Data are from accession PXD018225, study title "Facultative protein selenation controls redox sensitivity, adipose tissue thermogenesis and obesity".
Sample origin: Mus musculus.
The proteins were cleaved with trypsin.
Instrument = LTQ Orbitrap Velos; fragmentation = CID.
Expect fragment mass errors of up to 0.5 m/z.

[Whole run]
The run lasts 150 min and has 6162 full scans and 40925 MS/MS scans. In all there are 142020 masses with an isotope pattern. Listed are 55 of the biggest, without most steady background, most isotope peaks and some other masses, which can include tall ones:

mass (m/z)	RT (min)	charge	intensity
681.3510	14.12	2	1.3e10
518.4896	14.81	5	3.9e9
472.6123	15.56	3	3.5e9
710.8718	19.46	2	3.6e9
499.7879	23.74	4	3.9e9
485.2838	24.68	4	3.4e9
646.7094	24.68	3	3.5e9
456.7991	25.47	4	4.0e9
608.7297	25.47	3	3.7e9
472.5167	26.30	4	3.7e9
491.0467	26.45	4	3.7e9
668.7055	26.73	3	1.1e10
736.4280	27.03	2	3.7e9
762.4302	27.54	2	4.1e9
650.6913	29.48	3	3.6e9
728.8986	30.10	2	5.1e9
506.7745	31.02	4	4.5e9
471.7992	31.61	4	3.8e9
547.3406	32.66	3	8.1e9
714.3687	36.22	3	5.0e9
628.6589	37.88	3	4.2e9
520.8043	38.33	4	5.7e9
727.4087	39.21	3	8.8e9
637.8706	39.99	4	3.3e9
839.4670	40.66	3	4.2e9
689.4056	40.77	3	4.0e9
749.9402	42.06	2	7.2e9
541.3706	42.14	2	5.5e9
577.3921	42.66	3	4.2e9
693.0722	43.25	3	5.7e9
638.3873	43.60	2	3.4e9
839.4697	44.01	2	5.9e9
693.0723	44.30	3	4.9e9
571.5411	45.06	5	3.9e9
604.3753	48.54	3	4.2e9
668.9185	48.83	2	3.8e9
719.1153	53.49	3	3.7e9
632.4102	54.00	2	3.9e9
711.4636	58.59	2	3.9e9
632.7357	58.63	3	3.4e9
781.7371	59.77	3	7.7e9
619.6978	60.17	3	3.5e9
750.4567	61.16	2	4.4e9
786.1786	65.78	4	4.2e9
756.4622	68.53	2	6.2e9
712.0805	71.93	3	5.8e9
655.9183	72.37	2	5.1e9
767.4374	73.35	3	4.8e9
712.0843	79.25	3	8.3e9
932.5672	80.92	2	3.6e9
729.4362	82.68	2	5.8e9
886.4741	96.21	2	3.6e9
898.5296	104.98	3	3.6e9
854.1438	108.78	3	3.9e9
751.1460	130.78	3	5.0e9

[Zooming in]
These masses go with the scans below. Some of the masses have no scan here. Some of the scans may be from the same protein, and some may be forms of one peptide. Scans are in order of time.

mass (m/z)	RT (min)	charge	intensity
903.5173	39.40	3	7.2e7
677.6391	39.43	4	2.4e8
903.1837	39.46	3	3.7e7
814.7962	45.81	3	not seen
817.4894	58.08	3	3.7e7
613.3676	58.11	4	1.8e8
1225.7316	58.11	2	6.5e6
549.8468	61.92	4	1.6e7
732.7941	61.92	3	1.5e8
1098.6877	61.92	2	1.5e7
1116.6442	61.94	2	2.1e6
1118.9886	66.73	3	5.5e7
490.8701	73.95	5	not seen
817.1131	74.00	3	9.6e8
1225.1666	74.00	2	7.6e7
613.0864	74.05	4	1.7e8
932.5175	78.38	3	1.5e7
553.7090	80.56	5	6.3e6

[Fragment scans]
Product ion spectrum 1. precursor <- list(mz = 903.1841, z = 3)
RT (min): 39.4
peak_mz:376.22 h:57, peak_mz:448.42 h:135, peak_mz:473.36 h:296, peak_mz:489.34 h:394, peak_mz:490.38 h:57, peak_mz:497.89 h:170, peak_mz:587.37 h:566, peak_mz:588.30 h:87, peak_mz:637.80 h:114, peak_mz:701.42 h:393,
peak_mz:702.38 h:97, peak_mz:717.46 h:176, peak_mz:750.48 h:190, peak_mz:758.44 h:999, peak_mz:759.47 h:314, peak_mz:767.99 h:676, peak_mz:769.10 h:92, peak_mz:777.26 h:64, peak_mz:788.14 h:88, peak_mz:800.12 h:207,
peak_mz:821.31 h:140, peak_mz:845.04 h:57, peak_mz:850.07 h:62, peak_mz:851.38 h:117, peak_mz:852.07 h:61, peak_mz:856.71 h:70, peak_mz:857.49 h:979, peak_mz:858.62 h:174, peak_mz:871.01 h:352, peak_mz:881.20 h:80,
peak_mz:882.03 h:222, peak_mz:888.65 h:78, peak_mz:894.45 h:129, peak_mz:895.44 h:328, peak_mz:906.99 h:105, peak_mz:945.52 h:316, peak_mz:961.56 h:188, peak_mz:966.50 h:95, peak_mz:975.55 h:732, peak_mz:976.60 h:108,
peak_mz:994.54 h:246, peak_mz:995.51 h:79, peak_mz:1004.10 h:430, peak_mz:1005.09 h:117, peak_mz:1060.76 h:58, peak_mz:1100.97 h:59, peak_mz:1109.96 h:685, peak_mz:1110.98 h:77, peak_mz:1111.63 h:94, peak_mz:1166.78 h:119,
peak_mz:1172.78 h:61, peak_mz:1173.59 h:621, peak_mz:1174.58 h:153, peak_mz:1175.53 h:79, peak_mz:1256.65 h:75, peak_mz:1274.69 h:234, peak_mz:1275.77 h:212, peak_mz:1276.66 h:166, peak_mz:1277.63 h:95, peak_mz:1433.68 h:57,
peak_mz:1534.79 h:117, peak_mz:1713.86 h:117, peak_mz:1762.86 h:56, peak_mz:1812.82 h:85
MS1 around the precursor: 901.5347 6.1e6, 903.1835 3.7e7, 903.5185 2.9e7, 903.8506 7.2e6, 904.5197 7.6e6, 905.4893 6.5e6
Sequence: (tmt)-GSK(tmt)VDIDTPQVDVHGPDLK(tmt), probability 99%
Source protein: AHNAK nucleoprotein (Ahnak, E9Q616)
Labelled peaks: 376.22 y1, 489.34 y2, 701.42 y4, 758.44 y5, 895.44 y6, 448.42 y6++, 994.54 y7, 497.89 y7++, 1433.68 y11, 717.46 y11++, 1534.79 y12, 767.99 y12++, 1762.86 y14, 882.03 y14++, 945.52 b5, 473.36 b5++, 1173.59 b7, 1274.69 b8, 637.80 b8++, 750.48 b10++, 800.12 b11++, 1713.86 b12, 857.49 b12++, 906.99 b13++, 975.55 b14++, 1004.10 b15++, 1109.96 b17++, 1166.78 b18++, 1256.65 b8-H2O, 966.50 b14-H2O++, 1100.97 b17-H2O++, 587.37 b7++ or y3-NH3, 490.38 y2 isotope, 702.38 y4 isotope, 759.47 y5 isotope, 995.51 y7 isotope, 1174.58 b7 isotope, 1275.77 b8 isotope

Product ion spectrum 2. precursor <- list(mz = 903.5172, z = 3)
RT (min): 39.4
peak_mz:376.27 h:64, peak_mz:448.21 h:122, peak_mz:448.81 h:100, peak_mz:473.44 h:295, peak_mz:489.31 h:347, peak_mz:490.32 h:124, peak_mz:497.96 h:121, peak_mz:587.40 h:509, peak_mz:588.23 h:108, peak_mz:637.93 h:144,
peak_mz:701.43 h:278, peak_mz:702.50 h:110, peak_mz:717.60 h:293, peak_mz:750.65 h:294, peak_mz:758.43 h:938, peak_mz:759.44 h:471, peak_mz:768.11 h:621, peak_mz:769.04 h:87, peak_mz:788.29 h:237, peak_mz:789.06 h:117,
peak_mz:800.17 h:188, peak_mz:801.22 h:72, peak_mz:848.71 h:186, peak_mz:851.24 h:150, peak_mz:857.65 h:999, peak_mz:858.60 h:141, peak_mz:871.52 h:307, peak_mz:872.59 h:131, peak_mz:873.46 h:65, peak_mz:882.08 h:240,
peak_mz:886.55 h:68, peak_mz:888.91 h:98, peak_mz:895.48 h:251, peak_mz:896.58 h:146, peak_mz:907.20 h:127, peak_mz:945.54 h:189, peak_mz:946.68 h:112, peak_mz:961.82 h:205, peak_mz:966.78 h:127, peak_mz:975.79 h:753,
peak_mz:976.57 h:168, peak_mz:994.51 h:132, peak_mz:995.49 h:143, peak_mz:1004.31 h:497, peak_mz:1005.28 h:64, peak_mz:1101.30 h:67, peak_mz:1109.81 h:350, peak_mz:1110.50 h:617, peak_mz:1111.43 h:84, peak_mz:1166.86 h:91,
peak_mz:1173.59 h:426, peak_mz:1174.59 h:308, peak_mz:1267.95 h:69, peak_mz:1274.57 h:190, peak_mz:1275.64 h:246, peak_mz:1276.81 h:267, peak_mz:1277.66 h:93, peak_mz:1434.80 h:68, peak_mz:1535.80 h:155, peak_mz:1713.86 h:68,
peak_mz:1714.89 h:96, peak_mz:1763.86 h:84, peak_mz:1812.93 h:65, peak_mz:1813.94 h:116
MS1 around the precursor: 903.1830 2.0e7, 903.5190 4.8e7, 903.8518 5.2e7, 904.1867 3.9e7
Sequence: (tmt)-GSK(tmt)VDIDTPQVDVHGPDLK(tmt) isolated at M+1, probability 95%
Source protein: AHNAK nucleoprotein (Ahnak, E9Q616)
Labelled peaks: 376.27 y1, 489.31 y2, 701.43 y4, 758.43 y5, 895.48 y6, 448.21 y6++, 994.51 y7, 497.96 y7++, 717.60 y11++, 768.11 y12++, 882.08 y14++, 945.54 b5, 473.44 b5++, 1173.59 b7, 587.40 b7++, 1274.57 b8, 637.93 b8++, 750.65 b10++, 800.17 b11++, 1713.86 b12, 857.65 b12++, 1812.93 b13, 907.20 b13++, 975.79 b14++, 1004.31 b15++, 1110.50 b17++, 1166.86 b18++, 1101.30 b17-H2O++, 995.49 b15-NH3++ or b15-H2O++, 490.32 y2 isotope, 702.50 y4 isotope, 759.44 y5 isotope, 896.58 y6 isotope, 946.68 b5 isotope, 1174.59 b7 isotope

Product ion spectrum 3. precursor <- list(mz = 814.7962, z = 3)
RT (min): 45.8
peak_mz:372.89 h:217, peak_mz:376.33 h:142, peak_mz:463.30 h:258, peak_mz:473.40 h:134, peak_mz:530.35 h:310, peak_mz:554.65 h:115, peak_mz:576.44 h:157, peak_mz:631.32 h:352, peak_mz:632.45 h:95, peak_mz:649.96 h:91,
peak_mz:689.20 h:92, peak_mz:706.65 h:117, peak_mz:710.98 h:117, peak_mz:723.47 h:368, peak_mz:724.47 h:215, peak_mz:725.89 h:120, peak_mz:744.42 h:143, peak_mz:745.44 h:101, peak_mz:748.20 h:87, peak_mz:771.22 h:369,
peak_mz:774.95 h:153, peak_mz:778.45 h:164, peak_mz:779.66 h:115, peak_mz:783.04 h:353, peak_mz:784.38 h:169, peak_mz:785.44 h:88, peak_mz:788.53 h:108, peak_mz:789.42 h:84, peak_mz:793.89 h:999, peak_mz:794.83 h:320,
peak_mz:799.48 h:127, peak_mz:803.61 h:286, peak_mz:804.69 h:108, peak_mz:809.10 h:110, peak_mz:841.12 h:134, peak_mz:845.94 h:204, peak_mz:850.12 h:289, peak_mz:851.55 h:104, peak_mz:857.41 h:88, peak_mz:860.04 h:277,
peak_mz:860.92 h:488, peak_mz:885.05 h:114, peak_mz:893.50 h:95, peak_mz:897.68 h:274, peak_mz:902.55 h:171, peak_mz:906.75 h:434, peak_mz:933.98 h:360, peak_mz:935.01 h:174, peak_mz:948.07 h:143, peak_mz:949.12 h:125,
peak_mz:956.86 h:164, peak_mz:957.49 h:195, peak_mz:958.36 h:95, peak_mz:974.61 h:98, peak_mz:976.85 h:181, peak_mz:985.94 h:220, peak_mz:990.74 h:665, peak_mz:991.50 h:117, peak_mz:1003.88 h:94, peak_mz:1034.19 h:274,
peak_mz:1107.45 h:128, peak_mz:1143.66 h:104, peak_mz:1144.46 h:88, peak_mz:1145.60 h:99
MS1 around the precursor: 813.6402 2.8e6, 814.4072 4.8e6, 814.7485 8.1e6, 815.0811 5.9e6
Sequence: (tmt)-GSRVDIETPNLEGTLTGPK(tmt), probability 99%
Source protein: AHNAK nucleoprotein (Ahnak, E9Q616)
Labelled peaks: 376.33 y1, 473.40 y2, 631.32 y4, 902.55 y7, 793.89 y13++, 857.41 b6, 649.96 b10++, 706.65 b11++, 771.22 b12++, 799.48 b13++, 906.75 b15++, 1034.19 b18++, 897.68 b15-H2O++, 372.89 b5++ or y5++, 530.35 y3 or b3, 744.42 b5 or y5, 841.12 b14-H2O++ or y14-H2O++, 850.12 y14++ or b14++, 948.07 b16-H2O++ or y16-H2O++, 957.49 y16++ or b16++, 809.10 parent-H2O+++, 632.45 y4 isotope

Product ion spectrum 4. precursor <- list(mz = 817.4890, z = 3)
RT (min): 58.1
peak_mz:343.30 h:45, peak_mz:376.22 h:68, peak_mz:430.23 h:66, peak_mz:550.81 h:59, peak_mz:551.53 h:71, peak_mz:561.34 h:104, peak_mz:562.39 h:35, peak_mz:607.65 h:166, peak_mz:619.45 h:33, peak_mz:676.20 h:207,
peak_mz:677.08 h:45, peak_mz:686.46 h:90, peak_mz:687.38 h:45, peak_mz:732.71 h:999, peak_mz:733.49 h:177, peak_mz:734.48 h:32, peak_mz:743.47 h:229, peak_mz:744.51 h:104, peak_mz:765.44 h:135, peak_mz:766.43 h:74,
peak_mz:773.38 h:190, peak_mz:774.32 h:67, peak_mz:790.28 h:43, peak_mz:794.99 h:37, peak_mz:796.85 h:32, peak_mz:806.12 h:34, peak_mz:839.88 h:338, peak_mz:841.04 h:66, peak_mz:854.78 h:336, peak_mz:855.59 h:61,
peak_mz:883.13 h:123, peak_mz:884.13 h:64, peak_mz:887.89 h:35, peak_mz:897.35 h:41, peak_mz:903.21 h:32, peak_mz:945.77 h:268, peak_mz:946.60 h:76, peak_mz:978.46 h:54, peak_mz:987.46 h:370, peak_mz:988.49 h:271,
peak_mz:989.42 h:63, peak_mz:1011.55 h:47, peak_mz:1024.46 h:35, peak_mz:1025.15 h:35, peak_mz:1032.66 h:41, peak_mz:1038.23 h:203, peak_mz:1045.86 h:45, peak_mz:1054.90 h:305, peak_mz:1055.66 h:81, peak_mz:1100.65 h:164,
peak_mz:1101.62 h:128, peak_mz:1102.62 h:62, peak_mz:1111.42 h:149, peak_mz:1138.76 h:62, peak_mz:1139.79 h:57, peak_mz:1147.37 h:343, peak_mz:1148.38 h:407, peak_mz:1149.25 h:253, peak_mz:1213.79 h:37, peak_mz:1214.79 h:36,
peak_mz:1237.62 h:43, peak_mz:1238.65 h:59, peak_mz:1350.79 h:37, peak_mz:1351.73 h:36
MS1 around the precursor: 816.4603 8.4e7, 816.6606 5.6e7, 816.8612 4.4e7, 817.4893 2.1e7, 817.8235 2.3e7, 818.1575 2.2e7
Sequence: (tmt)-ISMPDVDLHLK(tmt)GPNVK(tmt), probability 99%
Source protein: AHNAK nucleoprotein (Ahnak, E9Q616)
Labelled peaks: 376.22 y1, 686.46 y4, 743.47 y5, 1213.79 y7, 607.65 y7++, 732.71 y9++, 839.88 y11++, 945.77 y13++, 1054.90 y15++, 343.30 b1, 430.23 b2, 561.34 b3, 773.38 b5, 987.46 b7, 1237.62 b9, 619.45 b9++, 854.78 b11++, 883.13 b12++, 1038.23 b15++, 676.20 y8++ or b10++, 1100.65 y6 or b8, 562.39 b3 isotope, 687.38 y4 isotope, 744.51 y5 isotope, 774.32 b5 isotope

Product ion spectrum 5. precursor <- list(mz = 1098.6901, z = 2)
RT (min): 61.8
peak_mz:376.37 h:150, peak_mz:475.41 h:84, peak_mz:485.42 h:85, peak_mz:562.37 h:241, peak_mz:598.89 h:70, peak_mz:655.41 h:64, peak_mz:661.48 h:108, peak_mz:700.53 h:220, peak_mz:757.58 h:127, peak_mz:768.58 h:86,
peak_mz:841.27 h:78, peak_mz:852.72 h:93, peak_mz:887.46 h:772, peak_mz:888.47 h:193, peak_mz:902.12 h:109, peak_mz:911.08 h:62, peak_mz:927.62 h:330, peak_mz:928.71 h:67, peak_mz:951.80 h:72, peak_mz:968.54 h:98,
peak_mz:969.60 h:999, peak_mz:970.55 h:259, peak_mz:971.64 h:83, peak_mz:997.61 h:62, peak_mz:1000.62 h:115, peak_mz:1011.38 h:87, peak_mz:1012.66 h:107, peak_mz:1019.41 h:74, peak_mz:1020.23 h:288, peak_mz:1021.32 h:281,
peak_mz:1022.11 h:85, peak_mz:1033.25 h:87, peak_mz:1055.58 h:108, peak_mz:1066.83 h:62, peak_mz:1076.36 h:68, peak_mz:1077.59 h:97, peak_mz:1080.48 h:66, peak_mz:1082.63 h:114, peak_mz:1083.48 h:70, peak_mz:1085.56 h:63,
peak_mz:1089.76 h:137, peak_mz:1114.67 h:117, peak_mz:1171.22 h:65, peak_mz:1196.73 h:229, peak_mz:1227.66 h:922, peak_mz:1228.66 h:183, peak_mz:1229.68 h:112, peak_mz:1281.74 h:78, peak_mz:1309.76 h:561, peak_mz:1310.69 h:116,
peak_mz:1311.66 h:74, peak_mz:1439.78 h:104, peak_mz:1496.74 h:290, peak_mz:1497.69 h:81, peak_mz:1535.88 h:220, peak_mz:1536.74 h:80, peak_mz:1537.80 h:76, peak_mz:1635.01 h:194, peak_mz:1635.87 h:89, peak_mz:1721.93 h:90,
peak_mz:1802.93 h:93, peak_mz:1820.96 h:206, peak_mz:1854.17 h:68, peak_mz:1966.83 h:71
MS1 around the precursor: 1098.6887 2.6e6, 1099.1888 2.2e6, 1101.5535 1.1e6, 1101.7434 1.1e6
Sequence: (tmt)-LK(tmt)GPDINLPEVSVK(tmt), probability 99%
Source protein: AHNAK nucleoprotein (Ahnak, E9Q616)
Labelled peaks: 376.37 y1, 475.41 y2, 562.37 y3, 661.48 y4, 887.46 y6, 1000.62 y7, 1114.67 y8, 1227.66 y9, 1439.78 y11, 1496.74 y12, 1854.17 y13, 927.62 y13++, 700.53 b2, 757.58 b3, 969.60 b5, 1082.63 b6, 1196.73 b7, 598.89 b7++, 1309.76 b8, 655.41 b8++, 1535.88 b10, 768.58 b10++, 1635.01 b11, 1721.93 b12, 1820.96 b13, 911.08 b13++, 1281.74 a8, 1089.76 parent-H2O++, 888.47 y6 isotope, 970.55 b5 isotope, 1083.48 b6 isotope, 1228.66 y9 isotope, 1310.69 b8 isotope, 1497.69 y12 isotope, 1536.74 b10 isotope, 1635.87 b11 isotope

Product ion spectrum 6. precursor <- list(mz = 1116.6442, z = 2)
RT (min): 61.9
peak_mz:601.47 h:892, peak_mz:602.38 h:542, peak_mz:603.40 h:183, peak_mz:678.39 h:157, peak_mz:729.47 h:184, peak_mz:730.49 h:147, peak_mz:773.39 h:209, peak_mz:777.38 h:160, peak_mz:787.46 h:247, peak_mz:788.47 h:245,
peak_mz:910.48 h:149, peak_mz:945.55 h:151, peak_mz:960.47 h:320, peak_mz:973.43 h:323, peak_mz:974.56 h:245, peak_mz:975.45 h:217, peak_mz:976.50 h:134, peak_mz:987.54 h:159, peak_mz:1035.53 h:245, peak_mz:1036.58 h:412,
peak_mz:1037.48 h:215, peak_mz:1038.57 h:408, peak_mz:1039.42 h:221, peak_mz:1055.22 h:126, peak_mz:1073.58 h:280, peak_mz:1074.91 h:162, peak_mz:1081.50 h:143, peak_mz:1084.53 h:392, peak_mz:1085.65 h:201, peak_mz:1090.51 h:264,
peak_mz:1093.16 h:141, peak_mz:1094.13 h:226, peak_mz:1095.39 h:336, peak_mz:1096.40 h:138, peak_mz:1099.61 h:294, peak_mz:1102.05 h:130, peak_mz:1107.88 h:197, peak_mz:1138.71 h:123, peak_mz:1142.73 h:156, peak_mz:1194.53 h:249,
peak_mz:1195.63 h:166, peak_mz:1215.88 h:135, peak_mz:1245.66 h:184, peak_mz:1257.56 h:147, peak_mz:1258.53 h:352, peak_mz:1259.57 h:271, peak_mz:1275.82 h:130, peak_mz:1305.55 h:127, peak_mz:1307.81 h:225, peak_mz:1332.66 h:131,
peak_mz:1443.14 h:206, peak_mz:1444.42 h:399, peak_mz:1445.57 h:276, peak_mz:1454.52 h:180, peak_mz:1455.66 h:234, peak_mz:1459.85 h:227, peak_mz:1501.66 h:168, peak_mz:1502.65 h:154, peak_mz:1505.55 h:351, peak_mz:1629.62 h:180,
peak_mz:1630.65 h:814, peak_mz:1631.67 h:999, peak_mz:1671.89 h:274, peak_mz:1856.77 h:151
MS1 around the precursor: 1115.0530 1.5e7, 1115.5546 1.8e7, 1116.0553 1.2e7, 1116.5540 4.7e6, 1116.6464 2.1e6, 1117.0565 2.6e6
Sequence: (tmt)-ISMPDVDLNMK(tmt)GPK(tmt), probability 90%
Source protein: AHNAK nucleoprotein (Ahnak, E9Q616)
Labelled peaks: 1245.66 y7, 1459.85 y9, 1671.89 y11, 945.55 y13++, 773.39 b5, 987.54 b7, 1107.88 parent-H2O++

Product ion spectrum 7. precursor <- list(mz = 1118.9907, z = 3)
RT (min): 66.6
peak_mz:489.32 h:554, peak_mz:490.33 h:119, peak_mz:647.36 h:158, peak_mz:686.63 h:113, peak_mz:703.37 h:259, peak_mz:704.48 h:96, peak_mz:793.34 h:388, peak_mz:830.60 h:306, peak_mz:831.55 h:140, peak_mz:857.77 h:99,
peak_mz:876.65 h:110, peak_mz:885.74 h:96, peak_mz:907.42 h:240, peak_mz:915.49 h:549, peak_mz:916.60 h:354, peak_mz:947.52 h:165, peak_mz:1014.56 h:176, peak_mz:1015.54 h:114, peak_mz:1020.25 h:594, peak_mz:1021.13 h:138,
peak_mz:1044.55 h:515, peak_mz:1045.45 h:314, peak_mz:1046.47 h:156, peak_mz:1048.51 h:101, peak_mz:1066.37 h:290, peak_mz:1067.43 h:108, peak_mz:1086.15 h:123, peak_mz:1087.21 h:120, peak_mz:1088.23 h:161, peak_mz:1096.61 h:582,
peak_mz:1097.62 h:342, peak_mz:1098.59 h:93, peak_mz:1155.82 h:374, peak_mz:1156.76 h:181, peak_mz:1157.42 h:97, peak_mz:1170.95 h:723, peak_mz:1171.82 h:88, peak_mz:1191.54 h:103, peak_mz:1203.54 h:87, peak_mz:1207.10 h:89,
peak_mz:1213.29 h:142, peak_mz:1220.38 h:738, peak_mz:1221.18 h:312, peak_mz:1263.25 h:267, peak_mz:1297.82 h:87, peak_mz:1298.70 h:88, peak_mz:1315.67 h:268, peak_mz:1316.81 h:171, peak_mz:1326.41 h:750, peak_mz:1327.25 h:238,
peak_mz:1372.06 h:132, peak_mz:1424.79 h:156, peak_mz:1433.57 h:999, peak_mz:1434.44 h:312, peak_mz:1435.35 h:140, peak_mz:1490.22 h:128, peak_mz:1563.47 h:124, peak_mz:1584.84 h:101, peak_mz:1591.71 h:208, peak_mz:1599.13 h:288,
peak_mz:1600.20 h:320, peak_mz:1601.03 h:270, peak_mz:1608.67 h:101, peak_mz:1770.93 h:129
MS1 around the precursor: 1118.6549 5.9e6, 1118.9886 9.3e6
Sequence: (tmt)-GK(tmt)ADVDASLPEVEGGVK(tmt)VPDVDIK(tmt) isolated at M+1, probability 99%
Source protein: AHNAK nucleoprotein (Ahnak, E9Q616)
Labelled peaks: 489.32 y2, 703.37 y4, 915.49 y6, 1014.56 y7, 686.63 y8++, 1584.84 y11, 857.77 y12++, 907.42 y13++, 1020.25 y15++, 1155.82 y18++, 1213.29 y19++, 830.60 b4, 1044.55 b6, 1315.67 b9, 885.74 b13++, 1170.95 b17++, 1220.38 b18++, 1326.41 b20++, 1433.57 b22++, 1490.22 b23++, 1298.70 b9-NH3, 876.65 b13-H2O++, 1424.79 b22-NH3++ or b22-H2O++, 490.33 y2 isotope, 704.48 y4 isotope, 831.55 b4 isotope, 916.60 y6 isotope, 1015.54 y7 isotope, 1045.45 b6 isotope, 1316.81 b9 isotope

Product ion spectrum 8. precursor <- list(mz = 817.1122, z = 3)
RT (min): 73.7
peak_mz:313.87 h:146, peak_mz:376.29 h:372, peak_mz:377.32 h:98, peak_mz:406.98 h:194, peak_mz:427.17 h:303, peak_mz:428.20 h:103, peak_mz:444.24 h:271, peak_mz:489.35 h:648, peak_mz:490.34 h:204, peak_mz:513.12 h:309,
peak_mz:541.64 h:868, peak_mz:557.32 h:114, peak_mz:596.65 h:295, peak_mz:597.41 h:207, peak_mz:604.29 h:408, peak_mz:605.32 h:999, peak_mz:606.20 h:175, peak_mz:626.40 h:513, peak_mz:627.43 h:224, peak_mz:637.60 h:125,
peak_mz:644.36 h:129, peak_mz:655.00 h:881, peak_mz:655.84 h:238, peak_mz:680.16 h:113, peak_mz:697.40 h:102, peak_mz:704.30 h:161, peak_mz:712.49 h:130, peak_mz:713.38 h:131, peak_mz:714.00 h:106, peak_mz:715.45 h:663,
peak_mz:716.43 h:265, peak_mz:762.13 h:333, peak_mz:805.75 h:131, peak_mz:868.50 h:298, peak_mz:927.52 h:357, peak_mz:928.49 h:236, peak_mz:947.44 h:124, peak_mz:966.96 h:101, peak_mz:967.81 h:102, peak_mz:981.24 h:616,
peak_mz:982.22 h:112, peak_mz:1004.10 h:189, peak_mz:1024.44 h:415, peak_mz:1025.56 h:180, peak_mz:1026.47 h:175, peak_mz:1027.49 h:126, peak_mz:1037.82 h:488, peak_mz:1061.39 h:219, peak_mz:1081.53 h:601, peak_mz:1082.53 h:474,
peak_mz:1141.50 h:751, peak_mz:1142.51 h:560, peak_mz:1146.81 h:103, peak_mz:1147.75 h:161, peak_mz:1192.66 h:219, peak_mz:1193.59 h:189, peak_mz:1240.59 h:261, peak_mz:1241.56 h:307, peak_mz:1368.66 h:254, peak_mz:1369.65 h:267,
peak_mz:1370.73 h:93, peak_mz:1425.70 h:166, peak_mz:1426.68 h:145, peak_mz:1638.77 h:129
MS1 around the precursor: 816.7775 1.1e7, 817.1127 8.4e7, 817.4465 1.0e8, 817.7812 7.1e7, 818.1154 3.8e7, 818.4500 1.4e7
Sequence: (tmt)-VDISAPDVDVQGPDWHLK(tmt), probability 99%
Source protein: AHNAK nucleoprotein (Ahnak, E9Q616)
Labelled peaks: 376.29 y1, 489.35 y2, 626.40 y3, 313.87 y3++, 1024.44 y6, 1081.53 y7, 605.32 y8++, 655.00 y9++, 712.49 y10++, 947.44 y15++, 1061.39 y17++, 444.24 b2, 557.32 b3, 644.36 b4, 715.45 b5, 1141.50 b9, 1240.59 b10, 1368.66 b11, 1425.70 b12, 713.38 b12++, 981.24 b16++, 1037.82 b17++, 1192.66 y8-NH3, 697.40 b5-H2O, 406.98 y4++ or b6++, 762.13 y11++ or b13++, 927.52 y5 or b7, 377.32 y1 isotope, 490.34 y2 isotope, 627.43 y3 isotope, 716.43 b5 isotope, 1025.56 y6 isotope, 1082.53 y7 isotope, 1142.51 b9 isotope, 1193.59 y8-NH3 isotope, 1369.65 b11 isotope, 1426.68 b12 isotope

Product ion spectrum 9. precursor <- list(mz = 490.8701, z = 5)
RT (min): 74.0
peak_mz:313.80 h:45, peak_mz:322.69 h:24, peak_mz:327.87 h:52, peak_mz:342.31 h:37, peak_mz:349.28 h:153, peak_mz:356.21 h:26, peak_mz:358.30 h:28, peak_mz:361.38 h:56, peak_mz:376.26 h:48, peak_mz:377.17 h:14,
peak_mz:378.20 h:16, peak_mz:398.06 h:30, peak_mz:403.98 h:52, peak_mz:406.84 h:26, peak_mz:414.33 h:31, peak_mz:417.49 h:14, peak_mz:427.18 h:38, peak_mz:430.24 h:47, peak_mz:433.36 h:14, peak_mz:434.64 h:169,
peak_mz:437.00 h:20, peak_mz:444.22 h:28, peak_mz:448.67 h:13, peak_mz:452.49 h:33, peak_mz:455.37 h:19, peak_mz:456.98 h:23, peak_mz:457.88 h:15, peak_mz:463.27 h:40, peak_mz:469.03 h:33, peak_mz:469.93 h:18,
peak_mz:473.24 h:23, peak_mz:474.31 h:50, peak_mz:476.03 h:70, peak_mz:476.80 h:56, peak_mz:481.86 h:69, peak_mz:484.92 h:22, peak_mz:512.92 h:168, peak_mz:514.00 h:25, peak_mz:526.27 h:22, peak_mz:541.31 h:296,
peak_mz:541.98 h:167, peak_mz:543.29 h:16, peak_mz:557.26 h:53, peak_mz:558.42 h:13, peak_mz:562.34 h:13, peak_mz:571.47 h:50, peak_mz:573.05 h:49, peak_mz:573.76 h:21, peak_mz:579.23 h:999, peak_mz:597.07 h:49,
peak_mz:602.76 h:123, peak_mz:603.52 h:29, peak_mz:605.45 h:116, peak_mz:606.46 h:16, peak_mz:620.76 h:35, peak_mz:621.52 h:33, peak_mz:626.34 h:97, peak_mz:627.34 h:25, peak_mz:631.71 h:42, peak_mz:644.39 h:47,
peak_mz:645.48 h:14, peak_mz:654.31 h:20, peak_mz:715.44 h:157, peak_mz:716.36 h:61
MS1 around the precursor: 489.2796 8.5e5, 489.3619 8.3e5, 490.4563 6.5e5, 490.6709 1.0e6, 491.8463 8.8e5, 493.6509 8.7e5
Sequence: (tmt)-VDISAPDVDVQGPDWHLK(tmt) isolated at M+1, probability 98%
Source protein: AHNAK nucleoprotein (Ahnak, E9Q616)
Labelled peaks: 376.26 y1, 512.92 y6++, 541.31 y7++, 605.45 y8++, 579.23 y13+++, 602.76 y14+++, 444.22 b2, 557.26 b3, 644.39 b4, 715.44 b5, 626.34 y3 or b4-H2O, 377.17 y1 isotope, 558.42 b3 isotope, 645.48 b4 isotope, 716.36 b5 isotope

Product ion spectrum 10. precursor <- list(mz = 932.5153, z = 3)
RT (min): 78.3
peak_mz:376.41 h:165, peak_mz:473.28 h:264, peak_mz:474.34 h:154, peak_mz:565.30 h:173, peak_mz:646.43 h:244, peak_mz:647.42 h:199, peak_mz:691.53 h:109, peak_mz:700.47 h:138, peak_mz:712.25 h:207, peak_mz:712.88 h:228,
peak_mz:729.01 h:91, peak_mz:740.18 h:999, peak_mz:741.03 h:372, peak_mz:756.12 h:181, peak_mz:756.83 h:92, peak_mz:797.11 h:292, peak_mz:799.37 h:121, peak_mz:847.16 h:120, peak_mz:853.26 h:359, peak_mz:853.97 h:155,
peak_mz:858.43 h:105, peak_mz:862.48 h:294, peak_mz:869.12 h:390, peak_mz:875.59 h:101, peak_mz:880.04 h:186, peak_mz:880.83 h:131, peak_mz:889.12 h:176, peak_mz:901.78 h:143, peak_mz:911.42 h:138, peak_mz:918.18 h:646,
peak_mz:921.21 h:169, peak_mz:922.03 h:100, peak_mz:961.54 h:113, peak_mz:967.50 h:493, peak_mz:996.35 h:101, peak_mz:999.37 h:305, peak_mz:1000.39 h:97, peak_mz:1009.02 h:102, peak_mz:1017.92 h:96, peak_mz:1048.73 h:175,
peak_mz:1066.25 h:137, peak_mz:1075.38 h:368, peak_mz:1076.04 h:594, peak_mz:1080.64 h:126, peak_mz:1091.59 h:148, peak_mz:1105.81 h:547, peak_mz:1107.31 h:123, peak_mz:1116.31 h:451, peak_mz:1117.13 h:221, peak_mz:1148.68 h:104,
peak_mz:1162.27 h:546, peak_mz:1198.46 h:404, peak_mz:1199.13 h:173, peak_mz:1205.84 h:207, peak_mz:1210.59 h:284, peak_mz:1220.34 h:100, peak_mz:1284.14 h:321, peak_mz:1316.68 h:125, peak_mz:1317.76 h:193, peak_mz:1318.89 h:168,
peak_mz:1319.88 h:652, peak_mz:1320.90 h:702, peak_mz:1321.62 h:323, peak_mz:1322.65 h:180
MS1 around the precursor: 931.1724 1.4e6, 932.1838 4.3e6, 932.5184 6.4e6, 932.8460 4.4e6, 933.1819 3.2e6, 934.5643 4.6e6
Sequence: (tmt)-FGMPGFK(tmt)AESPEMEVNLPK(tmt), probability 98%
Source protein: AHNAK nucleoprotein (Ahnak, E9Q616)
Labelled peaks: 376.41 y1, 473.28 y2, 700.47 y4, 799.37 y5, 1116.31 y16++, 565.30 b3, 712.88 b9++, 756.12 b10++, 869.12 b12++, 999.37 b14++, 1048.73 b15++, 1105.81 b16++, 1162.27 b17++, 1210.59 b18++ or y18++

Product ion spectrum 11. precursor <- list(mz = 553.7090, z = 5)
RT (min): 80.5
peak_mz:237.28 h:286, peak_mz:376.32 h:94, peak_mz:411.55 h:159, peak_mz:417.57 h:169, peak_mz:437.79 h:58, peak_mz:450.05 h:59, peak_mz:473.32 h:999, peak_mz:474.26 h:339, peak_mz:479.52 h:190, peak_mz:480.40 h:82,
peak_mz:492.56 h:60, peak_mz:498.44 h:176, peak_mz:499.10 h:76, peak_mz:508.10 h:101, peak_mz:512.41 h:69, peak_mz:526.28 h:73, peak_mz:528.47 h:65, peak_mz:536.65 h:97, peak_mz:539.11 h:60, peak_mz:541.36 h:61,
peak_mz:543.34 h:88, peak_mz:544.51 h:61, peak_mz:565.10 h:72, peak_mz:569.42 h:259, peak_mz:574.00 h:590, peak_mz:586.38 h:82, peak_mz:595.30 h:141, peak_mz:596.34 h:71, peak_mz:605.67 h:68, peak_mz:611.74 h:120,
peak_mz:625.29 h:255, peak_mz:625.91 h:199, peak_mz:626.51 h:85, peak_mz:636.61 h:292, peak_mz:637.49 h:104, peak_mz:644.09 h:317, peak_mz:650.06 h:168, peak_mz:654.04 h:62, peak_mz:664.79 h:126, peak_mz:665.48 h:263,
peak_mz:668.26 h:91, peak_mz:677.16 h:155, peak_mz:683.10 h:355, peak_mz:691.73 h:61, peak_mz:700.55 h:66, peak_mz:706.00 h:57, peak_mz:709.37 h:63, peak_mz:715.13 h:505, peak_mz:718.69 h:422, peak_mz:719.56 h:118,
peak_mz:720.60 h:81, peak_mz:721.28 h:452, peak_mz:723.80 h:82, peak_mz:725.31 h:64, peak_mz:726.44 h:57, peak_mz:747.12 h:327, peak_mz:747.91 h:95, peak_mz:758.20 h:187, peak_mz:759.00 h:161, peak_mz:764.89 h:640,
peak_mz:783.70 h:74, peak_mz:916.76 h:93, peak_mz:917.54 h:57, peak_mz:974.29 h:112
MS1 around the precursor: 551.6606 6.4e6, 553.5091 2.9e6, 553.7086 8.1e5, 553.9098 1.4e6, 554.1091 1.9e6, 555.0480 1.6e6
Sequence: (tmt)-FSMPSLK(tmt)GEGPELDVNMPK(tmt) isolated at M+1, probability 98%
Source protein: AHNAK nucleoprotein (Ahnak, E9Q616)
Labelled peaks: 376.32 y1, 473.32 y2, 237.28 y2++, 636.61 y9++, 664.79 y10++, 758.20 y12++, 595.30 b3, 654.04 b8++, 718.69 b9++, 747.12 b10++, 916.76 b13++, 974.29 b14++, 586.38 y3-H2O, 709.37 b9-H2O++, 474.26 y2 isotope, 596.34 b3 isotope

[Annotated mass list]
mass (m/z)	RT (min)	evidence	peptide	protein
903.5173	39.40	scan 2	(tmt)-GSK(tmt)VDIDTPQVDVHGPDLK(tmt) isolated at M+1	Ahnak
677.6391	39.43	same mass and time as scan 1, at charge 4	(tmt)-GSK(tmt)VDIDTPQVDVHGPDLK(tmt)	Ahnak
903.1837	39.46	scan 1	(tmt)-GSK(tmt)VDIDTPQVDVHGPDLK(tmt)	Ahnak
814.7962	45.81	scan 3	(tmt)-GSRVDIETPNLEGTLTGPK(tmt)	Ahnak
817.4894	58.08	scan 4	(tmt)-ISMPDVDLHLK(tmt)GPNVK(tmt)	Ahnak
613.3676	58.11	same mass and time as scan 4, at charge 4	(tmt)-ISMPDVDLHLK(tmt)GPNVK(tmt)	Ahnak
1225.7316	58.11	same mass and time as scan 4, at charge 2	(tmt)-ISMPDVDLHLK(tmt)GPNVK(tmt)	Ahnak
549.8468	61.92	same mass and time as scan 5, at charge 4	(tmt)-LK(tmt)GPDINLPEVSVK(tmt)	Ahnak
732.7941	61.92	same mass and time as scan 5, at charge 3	(tmt)-LK(tmt)GPDINLPEVSVK(tmt)	Ahnak
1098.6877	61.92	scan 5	(tmt)-LK(tmt)GPDINLPEVSVK(tmt)	Ahnak
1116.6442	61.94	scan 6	(tmt)-ISMPDVDLNMK(tmt)GPK(tmt)	Ahnak
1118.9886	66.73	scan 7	(tmt)-GK(tmt)ADVDASLPEVEGGVK(tmt)VPDVDIK(tmt) isolated at M+1	Ahnak
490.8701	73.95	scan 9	(tmt)-VDISAPDVDVQGPDWHLK(tmt) isolated at M+1	Ahnak
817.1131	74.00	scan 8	(tmt)-VDISAPDVDVQGPDWHLK(tmt)	Ahnak
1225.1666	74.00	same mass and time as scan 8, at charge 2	(tmt)-VDISAPDVDVQGPDWHLK(tmt)	Ahnak
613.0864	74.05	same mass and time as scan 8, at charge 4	(tmt)-VDISAPDVDVQGPDWHLK(tmt)	Ahnak
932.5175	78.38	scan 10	(tmt)-FGMPGFK(tmt)AESPEMEVNLPK(tmt)	Ahnak
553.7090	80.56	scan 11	(tmt)-FSMPSLK(tmt)GEGPELDVNMPK(tmt) isolated at M+1	Ahnak

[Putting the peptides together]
- Scans 1, 2, 3, 4, 5, 6, 7, 8, 9, 10 and 11: 9 peptides of AHNAK nucleoprotein (Ahnak, E9Q616). These scans cover residues 544-562, 681-694, 729-747, 817-832, 884-902, 1005-1023, 1194-1207, 1235-1252 and 1460-1483 of its 5656 residues.